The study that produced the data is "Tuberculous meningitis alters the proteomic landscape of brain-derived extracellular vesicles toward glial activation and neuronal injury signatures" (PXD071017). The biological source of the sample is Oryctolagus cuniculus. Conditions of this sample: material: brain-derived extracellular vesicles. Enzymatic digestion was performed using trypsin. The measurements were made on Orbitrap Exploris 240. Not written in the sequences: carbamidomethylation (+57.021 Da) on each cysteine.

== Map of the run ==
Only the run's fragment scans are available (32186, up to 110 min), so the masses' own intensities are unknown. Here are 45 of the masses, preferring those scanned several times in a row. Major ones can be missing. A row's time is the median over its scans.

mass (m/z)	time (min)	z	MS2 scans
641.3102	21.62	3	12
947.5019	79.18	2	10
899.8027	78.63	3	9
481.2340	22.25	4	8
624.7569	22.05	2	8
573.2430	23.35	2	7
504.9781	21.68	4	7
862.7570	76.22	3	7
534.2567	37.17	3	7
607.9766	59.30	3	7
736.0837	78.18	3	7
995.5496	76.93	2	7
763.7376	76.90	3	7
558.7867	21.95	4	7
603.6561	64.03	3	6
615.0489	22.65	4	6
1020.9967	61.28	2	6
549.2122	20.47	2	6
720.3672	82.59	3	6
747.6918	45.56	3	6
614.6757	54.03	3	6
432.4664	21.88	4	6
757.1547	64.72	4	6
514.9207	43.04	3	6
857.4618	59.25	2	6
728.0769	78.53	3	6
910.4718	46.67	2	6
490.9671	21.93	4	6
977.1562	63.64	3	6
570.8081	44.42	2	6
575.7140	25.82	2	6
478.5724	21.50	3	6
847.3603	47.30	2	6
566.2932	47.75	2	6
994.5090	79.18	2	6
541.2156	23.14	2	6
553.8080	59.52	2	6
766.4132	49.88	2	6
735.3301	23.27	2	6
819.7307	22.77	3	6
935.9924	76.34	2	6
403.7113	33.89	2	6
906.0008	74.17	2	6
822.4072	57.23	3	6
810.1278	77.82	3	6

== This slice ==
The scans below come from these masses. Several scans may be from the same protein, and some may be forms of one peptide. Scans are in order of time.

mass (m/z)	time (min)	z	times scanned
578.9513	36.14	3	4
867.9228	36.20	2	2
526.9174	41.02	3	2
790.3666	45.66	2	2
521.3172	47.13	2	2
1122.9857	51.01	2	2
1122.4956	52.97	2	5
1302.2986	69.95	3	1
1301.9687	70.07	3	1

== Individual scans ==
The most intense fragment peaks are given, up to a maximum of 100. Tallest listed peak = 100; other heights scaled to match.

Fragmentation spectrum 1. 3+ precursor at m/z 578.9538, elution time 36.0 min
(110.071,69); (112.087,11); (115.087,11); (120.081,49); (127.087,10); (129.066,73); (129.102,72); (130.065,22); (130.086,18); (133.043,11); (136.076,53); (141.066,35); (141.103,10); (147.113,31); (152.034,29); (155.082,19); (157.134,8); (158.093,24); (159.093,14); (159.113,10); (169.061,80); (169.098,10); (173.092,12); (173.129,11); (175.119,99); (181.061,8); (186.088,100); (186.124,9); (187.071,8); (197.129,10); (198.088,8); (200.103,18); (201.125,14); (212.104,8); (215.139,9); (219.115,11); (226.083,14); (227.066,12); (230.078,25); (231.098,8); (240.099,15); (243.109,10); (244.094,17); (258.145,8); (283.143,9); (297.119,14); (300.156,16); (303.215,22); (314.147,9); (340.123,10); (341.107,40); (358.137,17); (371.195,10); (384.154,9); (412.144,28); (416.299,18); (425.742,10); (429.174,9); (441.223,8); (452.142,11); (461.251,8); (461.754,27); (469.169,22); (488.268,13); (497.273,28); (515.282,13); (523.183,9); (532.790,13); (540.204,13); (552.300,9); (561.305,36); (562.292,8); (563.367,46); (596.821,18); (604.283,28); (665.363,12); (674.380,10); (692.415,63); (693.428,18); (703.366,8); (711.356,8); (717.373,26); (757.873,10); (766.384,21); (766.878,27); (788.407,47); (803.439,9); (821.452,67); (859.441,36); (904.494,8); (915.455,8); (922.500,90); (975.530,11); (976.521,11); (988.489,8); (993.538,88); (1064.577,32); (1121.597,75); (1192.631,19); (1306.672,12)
Peak assignments: 175.119 (y1), 303.215 (y2), 416.299 (y3), 563.367 (y4), 692.415 (y5), 821.452 (y6), 922.500 (y7), 461.754 (y7^2), 993.538 (y8), 497.273 (y8^2), 1064.577 (y9), 532.790 (y9^2), 1121.597 (y10), 561.305 (y10^2), 1192.631 (y11), 596.821 (y11^2), 1306.672 (y12), 711.356 (y13^2), 186.088 (b2), 314.147 (b3), 429.174 (b4), 803.439 (y6-H2O), 904.494 (y7-H2O), 975.530 (y8-H2O), 488.268 (y8-H2O^2), 552.300 (y10-H2O^2), 766.384 (y14-H2O^2), 766.878 (y14-NH3^2), 169.061 (b2-NH3), 297.119 (b3-NH3), 412.144 (b4-NH3), 158.093 (a2), 129.066 (int AG), 155.082 (int AT-H2O), 173.092 (int AT), 200.103 (int AGA), 230.078 (int DN), 231.098 (int TE), 243.109 (int NAG), 244.094 (int QD), 358.137 (int QDN), 112.087 (imm R-NH3), 120.081 (imm F)
Interpretation: GQQDNAGAATEEFIKR
Reliability: 99%
Could also be: none
From: Fructose-bisphosphate aldolase (ALDOC, G1T652)
Probably mixed in: ADLAAIYHER/2 at m/z 579.80, with 187.071 (b2), 300.156 (b3), 371.195 (b4), 441.223 (y3), 604.283 (y4), 717.373 (y5), 788.407 (y6), 859.441 (y7)

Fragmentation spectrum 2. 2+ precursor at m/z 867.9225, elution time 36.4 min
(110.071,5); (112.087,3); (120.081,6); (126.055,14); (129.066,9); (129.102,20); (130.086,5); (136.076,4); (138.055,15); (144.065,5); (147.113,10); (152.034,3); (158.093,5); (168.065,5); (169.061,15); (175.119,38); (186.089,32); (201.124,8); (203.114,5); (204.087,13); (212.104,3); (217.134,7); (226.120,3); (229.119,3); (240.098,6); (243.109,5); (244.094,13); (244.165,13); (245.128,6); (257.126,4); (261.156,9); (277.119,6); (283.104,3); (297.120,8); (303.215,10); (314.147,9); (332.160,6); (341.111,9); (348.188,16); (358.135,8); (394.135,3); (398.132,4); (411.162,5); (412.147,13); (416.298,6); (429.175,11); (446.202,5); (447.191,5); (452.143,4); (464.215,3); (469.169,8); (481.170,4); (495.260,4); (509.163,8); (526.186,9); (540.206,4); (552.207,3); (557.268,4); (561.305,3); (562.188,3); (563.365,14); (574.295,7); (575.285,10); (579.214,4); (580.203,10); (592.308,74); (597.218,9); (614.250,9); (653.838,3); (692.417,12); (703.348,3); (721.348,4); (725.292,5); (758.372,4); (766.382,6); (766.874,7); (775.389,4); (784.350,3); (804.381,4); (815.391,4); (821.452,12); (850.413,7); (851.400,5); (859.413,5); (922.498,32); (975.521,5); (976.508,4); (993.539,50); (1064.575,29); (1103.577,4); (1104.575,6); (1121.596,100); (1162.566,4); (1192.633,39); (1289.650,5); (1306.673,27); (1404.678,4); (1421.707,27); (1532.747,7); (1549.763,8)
Same neutral mass as scan 1, in a different charge state and at about the same time. The peaks in common include that scan's y6, y7, y8, y9, y10, y10^2, y11 and y12.
Peak assignments: 175.119 (y1), 303.215 (y2), 416.298 (y3), 563.365 (y4), 692.417 (y5), 821.452 (y6), 922.498 (y7), 993.539 (y8), 1064.575 (y9), 1121.596 (y10), 561.305 (y10^2), 1192.633 (y11), 1306.673 (y12), 653.838 (y12^2), 1421.707 (y13), 1549.763 (y14), 775.389 (y14^2), 186.089 (b2), 314.147 (b3), 429.175 (b4), 614.250 (b6), 975.521 (y8-H2O), 976.508 (y8-NH3), 1103.577 (y10-H2O), 1104.575 (y10-NH3), 1289.650 (y12-NH3), 1404.678 (y13-NH3), 1532.747 (y14-NH3), 766.382 (y14-H2O^2), 766.874 (y14-NH3^2), 169.061 (b2-NH3), 297.120 (b3-NH3), 411.162 (b4-H2O), 412.147 (b4-NH3), 526.186 (b5-NH3), 597.218 (b6-NH3), 725.292 (b8-NH3), 158.093 (a2), 859.413 (precursor-NH3^2), 129.066 (int AG), 243.109 (int NAG), 244.094 (int QD), 257.126 (int QQ), 277.119 (int EF), 358.135 (int QDN), 112.087 (imm R-NH3), 120.081 (imm F)
Interpretation: GQQDNAGAATEEFIKR
Reliability: 99%
Could also be: none
From: Fructose-bisphosphate aldolase (ALDOC, G1T652)

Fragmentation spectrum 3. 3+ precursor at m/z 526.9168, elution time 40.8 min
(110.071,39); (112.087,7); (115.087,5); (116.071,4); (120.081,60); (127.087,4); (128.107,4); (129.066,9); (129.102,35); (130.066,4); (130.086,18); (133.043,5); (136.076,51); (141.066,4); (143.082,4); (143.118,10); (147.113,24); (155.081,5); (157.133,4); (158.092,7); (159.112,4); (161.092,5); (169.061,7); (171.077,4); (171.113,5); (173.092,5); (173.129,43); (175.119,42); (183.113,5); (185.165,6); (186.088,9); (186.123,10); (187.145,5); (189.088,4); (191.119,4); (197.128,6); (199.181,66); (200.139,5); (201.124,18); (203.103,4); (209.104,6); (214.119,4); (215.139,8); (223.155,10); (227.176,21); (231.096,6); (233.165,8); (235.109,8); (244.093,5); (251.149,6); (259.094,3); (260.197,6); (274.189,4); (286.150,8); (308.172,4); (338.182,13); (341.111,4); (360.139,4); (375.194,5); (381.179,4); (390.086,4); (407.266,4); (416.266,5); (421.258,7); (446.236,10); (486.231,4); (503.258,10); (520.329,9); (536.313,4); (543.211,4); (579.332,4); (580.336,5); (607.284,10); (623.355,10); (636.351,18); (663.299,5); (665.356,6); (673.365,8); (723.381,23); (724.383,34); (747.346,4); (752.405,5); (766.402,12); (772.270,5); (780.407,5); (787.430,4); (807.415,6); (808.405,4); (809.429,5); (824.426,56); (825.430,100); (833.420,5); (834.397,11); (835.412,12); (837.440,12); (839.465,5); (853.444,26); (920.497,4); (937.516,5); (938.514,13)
Compared with scan 2, the neutral mass is about 156.10 Da lighter. The peaks in common include scan 2's b2. Moved by the same mass: scan 2's y2 to 147.113 (y1 here), y3 to 260.197 (y2 here), y4 to 407.266 (y3 here), y5 to 536.313 (y4 here), y6 to 665.356 (y5 here).
Peak assignments: 147.113 (y1), 260.197 (y2), 407.266 (y3), 536.313 (y4), 665.356 (y5), 766.402 (y6), 837.440 (y7), 186.088 (b2), 543.211 (b5), 129.102 (y1-H2O), 130.086 (y1-NH3), 375.194 (y6-NH3^2), 169.061 (b2-NH3), 158.092 (a2), 286.150 (a3), 120.081 (imm F)
Interpretation: GQQDNAGAATEEFIK
Reliability: 99%
Could also be: none
From: Fructose-bisphosphate aldolase (ALDOC, G1T652)
Probably mixed in: HIGLVYSGM(ox)GPDYR/3 at m/z 527.59, with 175.119 (y1), 251.149 (b2), 308.172 (b3), 338.182 (y2), 421.258 (b4), 520.329 (b5), 607.284 (y5)

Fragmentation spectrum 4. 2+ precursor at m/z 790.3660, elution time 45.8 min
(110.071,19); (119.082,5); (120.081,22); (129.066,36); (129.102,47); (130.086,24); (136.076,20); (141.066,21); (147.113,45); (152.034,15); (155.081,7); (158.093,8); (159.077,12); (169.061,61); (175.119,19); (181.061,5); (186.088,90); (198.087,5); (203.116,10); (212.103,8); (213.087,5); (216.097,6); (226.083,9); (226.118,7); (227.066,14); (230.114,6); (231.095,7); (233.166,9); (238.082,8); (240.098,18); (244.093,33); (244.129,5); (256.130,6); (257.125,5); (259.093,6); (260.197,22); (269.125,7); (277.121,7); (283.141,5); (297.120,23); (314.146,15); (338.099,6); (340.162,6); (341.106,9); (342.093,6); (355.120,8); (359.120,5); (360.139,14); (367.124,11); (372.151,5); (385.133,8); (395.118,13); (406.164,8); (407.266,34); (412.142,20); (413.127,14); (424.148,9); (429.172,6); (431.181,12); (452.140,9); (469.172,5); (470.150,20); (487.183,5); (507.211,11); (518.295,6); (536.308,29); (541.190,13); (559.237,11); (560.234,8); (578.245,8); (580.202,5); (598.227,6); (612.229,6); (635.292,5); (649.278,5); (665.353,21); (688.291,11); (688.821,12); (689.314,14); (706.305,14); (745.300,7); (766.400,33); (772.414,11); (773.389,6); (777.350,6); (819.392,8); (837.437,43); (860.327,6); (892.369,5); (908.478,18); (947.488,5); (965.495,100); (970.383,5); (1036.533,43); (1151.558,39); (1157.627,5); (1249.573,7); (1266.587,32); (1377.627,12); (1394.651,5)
Against scan 3, this peptide measures about 0.99 Da heavier. Shared peaks include that scan's b2, y1, y2, y3, y4, y5, y6 and y7.
Peak assignments: 147.113 (y1), 260.197 (y2), 407.266 (y3), 536.308 (y4), 665.353 (y5), 766.400 (y6), 837.437 (y7), 908.478 (y8), 965.495 (y9), 1036.533 (y10), 1151.558 (y11), 1266.587 (y12), 1394.651 (y13), 186.088 (b2), 314.146 (b3), 429.172 (b4), 129.102 (y1-H2O), 130.086 (y1-NH3), 518.295 (y4-H2O), 947.488 (y9-H2O), 1377.627 (y13-NH3), 688.821 (y13-H2O^2), 689.314 (y13-NH3^2), 169.061 (b2-NH3), 297.120 (b3-NH3), 158.093 (a2), 129.066 (int AG), 216.097 (int QD-CO), 226.118 (int AAT-H2O), 244.093 (int QD), 244.129 (int AAT), 257.125 (int QQ), 259.093 (int EE), 277.121 (int EF), 359.120 (int QDN(deam)), 360.139 (int TEE), 372.151 (int QQD), 406.164 (int EEF), 431.181 (int ATEE), 487.183 (int QQDN(deam)), 507.211 (int TEEF), 120.081 (imm F)
Interpretation: GQQDN(deam)AGAATEEFIK
Reliability: 99%
Could also be: none
From: Fructose-bisphosphate aldolase (ALDOC, G1T652)

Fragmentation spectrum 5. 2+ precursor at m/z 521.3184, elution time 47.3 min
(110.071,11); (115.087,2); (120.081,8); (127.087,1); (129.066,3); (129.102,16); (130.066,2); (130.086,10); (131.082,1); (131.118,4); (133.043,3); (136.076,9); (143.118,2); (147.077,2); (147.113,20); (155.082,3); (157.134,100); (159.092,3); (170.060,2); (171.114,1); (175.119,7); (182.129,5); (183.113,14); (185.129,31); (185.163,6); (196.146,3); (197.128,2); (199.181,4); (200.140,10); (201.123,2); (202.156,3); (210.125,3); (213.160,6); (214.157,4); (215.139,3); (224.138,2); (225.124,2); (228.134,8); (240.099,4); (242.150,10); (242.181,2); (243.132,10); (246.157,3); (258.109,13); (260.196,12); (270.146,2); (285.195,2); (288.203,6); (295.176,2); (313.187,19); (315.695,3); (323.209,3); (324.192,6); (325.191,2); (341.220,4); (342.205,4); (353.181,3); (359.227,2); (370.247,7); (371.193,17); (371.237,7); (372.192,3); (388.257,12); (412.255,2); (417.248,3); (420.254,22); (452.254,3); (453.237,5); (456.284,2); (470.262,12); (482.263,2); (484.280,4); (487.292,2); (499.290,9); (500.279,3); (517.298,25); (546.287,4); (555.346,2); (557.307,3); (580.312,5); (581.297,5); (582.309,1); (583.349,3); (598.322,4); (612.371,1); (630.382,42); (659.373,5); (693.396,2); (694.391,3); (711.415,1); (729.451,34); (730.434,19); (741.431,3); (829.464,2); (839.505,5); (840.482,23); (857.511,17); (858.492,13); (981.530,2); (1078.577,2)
Peak assignments: 147.113 (y1), 260.196 (y2), 388.257 (y3), 517.298 (y4), 630.382 (y5), 315.695 (y5^2), 729.451 (y6), 857.511 (y7), 185.129 (b2), 313.187 (b3), 412.255 (b4), 129.102 (y1-H2O), 130.086 (y1-NH3), 370.247 (y3-H2O), 499.290 (y4-H2O), 612.371 (y5-H2O), 839.505 (y7-H2O), 840.482 (y7-NH3), 420.254 (y7-H2O^2), 295.176 (b3-H2O), 157.134 (a2), 285.195 (a3), 185.163 (int VL-CO), 200.140 (int QV-CO), 213.160 (int VL), 214.157 (int LQ-CO), 215.139 (int LE-CO), 225.124 (int LE-H2O), 228.134 (int QV), 240.099 (int EQ-H2O), 242.150 (int LQ), 243.132 (int LE), 258.109 (int EQ), 324.192 (int VLE-H2O), 341.220 (int LQV), 342.205 (int VLE), 353.181 (int LEQ-H2O), 371.193 (int LEQ), 470.262 (int QVLE), 484.280 (int LEQI)
Interpretation: ALQVLEQIK
Reliability: 99%
Could also be: none
From: T-complex protein 1 subunit zeta (CCT6, O77622)

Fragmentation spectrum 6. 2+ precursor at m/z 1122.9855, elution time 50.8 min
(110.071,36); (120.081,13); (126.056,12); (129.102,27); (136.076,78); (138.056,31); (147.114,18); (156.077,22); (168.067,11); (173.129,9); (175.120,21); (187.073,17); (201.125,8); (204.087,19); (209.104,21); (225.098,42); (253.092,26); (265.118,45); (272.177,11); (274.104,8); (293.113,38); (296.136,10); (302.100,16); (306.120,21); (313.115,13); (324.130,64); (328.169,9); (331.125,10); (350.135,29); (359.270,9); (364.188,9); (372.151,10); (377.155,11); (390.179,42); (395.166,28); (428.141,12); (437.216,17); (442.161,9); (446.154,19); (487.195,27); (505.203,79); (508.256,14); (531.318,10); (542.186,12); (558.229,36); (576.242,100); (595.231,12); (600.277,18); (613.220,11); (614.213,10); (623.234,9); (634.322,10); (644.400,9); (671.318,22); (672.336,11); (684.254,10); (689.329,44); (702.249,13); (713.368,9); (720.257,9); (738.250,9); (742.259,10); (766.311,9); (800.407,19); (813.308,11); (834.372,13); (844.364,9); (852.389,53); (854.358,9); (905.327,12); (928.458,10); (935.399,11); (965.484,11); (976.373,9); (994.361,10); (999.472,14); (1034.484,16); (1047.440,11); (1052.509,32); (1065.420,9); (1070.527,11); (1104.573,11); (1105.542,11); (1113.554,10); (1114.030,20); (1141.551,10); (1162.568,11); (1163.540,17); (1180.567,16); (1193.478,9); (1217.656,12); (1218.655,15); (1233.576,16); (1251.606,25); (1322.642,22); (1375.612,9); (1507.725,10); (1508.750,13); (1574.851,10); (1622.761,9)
Peak assignments: 390.179 (y3), 505.203 (y4), 576.242 (y5), 689.329 (y6), 852.389 (y7), 965.484 (y8), 1052.509 (y9), 1180.567 (y10), 1251.606 (y11), 1322.642 (y12), 1507.725 (y15), 1622.761 (y16), 293.113 (b2), 350.135 (b3), 623.234 (b6), 738.250 (b7), 994.361 (b11), 1065.420 (b12), 1193.478 (b13), 487.195 (y4-H2O), 1034.484 (y9-H2O), 1162.568 (y10-H2O), 1163.540 (y10-NH3), 1233.576 (y11-H2O), 720.257 (b7-H2O), 905.327 (b10-H2O), 976.373 (b11-H2O), 265.118 (a2), 173.129 (int SL-CO), 187.073 (int EG), 201.125 (int SL), 209.104 (int HA), 225.098 (int N(deam)H-CO), 253.092 (int N(deam)H), 274.104 (int EGS), 302.100 (int GED), 324.130 (int AN(deam)H), 331.125 (int EGSG), 364.188 (int SLY), 395.166 (int AN(deam)HA), 437.216 (int IAN(deam)H), 110.071 (imm H), 136.076 (imm Y)
Interpretation: YEGSGEDGGAAAQSLYIAN(deam)HAY
Reliability: 99%
Could also be: none
From: Fructose-bisphosphate aldolase (ALDOC, G1T652)

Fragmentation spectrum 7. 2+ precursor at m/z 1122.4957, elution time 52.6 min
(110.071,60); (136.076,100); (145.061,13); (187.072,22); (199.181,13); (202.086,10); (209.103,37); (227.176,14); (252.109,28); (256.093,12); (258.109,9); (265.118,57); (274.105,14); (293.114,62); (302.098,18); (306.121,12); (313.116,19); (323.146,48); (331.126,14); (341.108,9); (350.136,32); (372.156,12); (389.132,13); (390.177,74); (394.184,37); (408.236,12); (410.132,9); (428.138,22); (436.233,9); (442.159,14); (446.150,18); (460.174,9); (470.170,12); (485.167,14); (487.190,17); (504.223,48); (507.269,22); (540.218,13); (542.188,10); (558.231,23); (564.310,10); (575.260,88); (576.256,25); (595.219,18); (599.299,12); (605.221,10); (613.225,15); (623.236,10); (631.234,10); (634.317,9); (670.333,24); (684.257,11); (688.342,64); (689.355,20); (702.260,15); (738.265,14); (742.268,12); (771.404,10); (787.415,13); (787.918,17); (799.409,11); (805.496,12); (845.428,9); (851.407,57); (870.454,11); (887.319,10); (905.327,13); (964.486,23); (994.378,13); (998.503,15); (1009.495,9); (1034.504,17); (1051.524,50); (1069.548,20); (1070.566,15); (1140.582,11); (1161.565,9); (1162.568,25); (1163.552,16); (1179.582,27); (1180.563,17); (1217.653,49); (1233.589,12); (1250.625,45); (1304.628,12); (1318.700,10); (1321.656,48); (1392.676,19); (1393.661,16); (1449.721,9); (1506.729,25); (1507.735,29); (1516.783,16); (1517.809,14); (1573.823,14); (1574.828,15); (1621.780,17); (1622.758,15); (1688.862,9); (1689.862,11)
Relative to scan 6, the neutral mass is about 0.98 Da lighter. Shared peaks include scan 6's b2, b3, b6, b7, b11 and y3. Moved by the same mass: scan 6's y4 to 504.223, y5 to 575.260, y6 to 688.342, y7 to 851.407, y8 to 964.486.
Peak assignments: 390.177 (y3), 504.223 (y4), 575.260 (y5), 688.342 (y6), 851.407 (y7), 964.486 (y8), 1051.524 (y9), 1179.582 (y10), 1250.625 (y11), 1321.656 (y12), 1449.721 (y14), 1506.729 (y15), 1621.780 (y16), 293.114 (b2), 350.136 (b3), 623.236 (b6), 738.265 (b7), 994.378 (b11), 487.190 (y4-NH3), 558.231 (y5-NH3), 1034.504 (y9-NH3), 1161.565 (y10-H2O), 1162.568 (y10-NH3), 1233.589 (y11-NH3), 1304.628 (y12-NH3), 605.221 (b6-H2O), 905.327 (b10-H2O), 265.118 (a2), 145.061 (int GS), 187.072 (int EG), 209.103 (int HA), 252.109 (int NH), 256.093 (int EGS-H2O), 274.105 (int EGS), 302.098 (int GED), 323.146 (int ANH), 331.126 (int EGSG), 389.132 (int SGED), 394.184 (int ANHA), 436.233 (int IANH), 110.071 (imm H), 136.076 (imm Y), 1507.735 (y15 M+1)
Interpretation: YEGSGEDGGAAAQSLYIANHAY
Reliability: 99%
Could also be: none
From: Fructose-bisphosphate aldolase (ALDOC, G1T652)

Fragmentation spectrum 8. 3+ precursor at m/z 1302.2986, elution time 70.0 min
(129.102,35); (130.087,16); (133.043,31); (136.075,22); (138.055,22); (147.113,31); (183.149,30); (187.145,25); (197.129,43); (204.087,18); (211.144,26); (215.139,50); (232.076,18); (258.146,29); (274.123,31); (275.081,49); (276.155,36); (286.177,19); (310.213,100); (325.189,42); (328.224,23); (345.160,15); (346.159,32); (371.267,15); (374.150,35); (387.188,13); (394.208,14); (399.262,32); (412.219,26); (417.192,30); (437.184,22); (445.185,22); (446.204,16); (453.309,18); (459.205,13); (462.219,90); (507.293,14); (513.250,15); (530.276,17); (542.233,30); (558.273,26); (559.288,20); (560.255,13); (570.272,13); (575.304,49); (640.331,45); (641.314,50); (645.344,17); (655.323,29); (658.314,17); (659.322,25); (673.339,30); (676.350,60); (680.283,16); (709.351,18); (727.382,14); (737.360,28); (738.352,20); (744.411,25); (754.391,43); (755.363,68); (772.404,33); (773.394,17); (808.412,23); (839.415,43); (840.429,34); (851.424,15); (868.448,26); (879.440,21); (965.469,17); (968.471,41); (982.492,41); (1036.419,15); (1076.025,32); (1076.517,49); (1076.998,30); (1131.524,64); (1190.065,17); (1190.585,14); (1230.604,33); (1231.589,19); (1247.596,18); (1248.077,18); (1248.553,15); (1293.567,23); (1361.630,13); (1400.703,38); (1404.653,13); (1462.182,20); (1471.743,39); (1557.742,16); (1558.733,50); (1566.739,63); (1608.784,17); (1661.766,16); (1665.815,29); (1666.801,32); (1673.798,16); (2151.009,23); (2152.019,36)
Peak assignments: 147.113 (y1), 276.155 (y2), 462.219 (y4), 575.304 (y5), 676.350 (y6), 839.415 (y7), 968.471 (y8), 1131.524 (y9), 1230.604 (y10), 1400.703 (y12), 1471.743 (y13), 1608.784 (y14), 1665.815 (y15), 2151.009 (y19), 1076.025 (y19^2), 1190.065 (y21^2), 1247.596 (y22^2), 1361.630 (y24^2), 1462.182 (y26^2), 1673.798 (y31^2), 215.139 (b2), 328.224 (b3), 399.262 (b4), 559.288 (b5), 673.339 (b7), 772.404 (b8), 129.102 (y1-H2O), 130.087 (y1-NH3), 258.146 (y2-H2O), 387.188 (y3-H2O), 558.273 (y5-NH3), 659.322 (y6-NH3), 1558.733 (y28-NH3^2), 197.129 (b2-H2O), 310.213 (b3-H2O), 655.323 (b7-H2O), 754.391 (b8-H2O), 187.145 (a2), 371.267 (a4), 645.344 (a7), 744.411 (a8), 183.149 (int PL-CO), 211.144 (int PL), 232.076 (int AC), 274.123 (int CL), 275.081 (int CGG), 286.177 (int TLA), 325.189 (int PLN), 345.160 (int LAC), 374.150 (int CGGV), 412.219 (int PLNS), 640.331 (int PLNSLD), 680.283 (int PDCLGH), 133.043 (imm C(cam)), 136.075 (imm Y), 2152.019 (y19 M+1)
Interpretation: LTLACGGVPLNSLDDLN(deam)PDCLGHAGLVYEYTLGEEK
Reliability: 65%
Could also be: LTLACGGVPLNSLDDLNPDCLGHAGLVYEYTLGEEK via the M+1 peak (prob. 15%); LTLACGGVPLN(deam)SLDDLNPDCLGHAGLVYEYTLGEEK (prob. 5%)
From: T-complex protein 1 subunit zeta (CCT6, O77622)

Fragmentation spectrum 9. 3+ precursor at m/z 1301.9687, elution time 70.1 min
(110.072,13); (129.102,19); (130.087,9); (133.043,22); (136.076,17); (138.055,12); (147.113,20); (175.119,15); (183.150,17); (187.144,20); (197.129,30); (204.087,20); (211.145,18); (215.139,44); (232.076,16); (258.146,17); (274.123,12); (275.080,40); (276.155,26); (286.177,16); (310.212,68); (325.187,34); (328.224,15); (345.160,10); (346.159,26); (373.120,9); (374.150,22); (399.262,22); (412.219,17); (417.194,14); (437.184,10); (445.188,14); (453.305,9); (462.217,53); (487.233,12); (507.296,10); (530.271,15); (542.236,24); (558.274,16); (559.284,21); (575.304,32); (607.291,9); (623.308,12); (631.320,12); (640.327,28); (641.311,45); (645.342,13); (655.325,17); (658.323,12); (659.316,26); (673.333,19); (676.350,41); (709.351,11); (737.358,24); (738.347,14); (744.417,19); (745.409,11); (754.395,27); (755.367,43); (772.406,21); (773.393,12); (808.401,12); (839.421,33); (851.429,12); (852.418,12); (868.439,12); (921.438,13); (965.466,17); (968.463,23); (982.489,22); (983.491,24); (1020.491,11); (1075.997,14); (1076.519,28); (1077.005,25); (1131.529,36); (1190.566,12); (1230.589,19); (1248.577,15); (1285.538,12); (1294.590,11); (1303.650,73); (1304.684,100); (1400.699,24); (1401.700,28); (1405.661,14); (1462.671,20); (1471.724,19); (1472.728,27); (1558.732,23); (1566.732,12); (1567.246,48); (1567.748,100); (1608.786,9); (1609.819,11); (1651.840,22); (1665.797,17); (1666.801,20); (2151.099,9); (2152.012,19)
Peak assignments: 147.113 (y1), 276.155 (y2), 462.217 (y4), 575.304 (y5), 676.350 (y6), 839.421 (y7), 968.463 (y8), 1131.529 (y9), 1230.589 (y10), 1400.699 (y12), 1471.724 (y13), 1608.786 (y14), 1665.797 (y15), 1075.997 (y19^2), 1566.732 (y28^2), 215.139 (b2), 328.224 (b3), 399.262 (b4), 559.284 (b5), 673.333 (b7), 772.406 (b8), 129.102 (y1-H2O), 130.087 (y1-NH3), 258.146 (y2-H2O), 445.188 (y4-NH3), 558.274 (y5-NH3), 659.316 (y6-NH3), 607.291 (y10-NH3^2), 197.129 (b2-H2O), 310.212 (b3-H2O), 655.325 (b7-H2O), 754.395 (b8-H2O), 851.429 (b9-H2O), 187.144 (a2), 645.342 (a7), 275.080 (int CGG), 286.177 (int TLA), 325.187 (int PLN), 345.160 (int LAC), 373.120 (int PDC), 374.150 (int CGGV), 412.219 (int PLNS), 640.327 (int PLNSLD), 110.072 (imm H), 133.043 (imm C(cam)), 136.076 (imm Y), 1401.700 (y12 M+1), 1472.728 (y13 M+1), 1666.801 (y15 M+1)
Interpretation: LTLACGGVPLNSLDDLNPDCLGHAGLVYEYTLGEEK
Reliability: 99%
Could also be: none
From: T-complex protein 1 subunit zeta (CCT6, O77622)

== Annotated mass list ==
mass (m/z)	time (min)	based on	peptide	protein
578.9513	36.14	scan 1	GQQDNAGAATEEFIKR	ALDOC
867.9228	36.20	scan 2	GQQDNAGAATEEFIKR	ALDOC
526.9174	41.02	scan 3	GQQDNAGAATEEFIK	ALDOC
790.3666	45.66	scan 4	GQQDN(deam)AGAATEEFIK	ALDOC
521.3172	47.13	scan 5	ALQVLEQIK	CCT6
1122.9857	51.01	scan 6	YEGSGEDGGAAAQSLYIAN(deam)HAY	ALDOC
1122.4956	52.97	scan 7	YEGSGEDGGAAAQSLYIANHAY	ALDOC
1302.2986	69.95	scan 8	LTLACGGVPLNSLDDLN(deam)PDCLGHAGLVYEYTLGEEK (modification uncertain)	CCT6
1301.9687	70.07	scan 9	LTLACGGVPLNSLDDLNPDCLGHAGLVYEYTLGEEK	CCT6

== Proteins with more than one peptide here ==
- Scans 1, 2, 3, 4, 6 and 7: 3 peptides of Fructose-bisphosphate aldolase (ALDOC, G1T652). These scans cover residues 316-331 and 343-364 of its 364 residues.
- Scans 5, 8 and 9: 2 peptides of T-complex protein 1 subunit zeta (CCT6, O77622). These scans cover residues 130-138 and 324-359 of its 531 residues.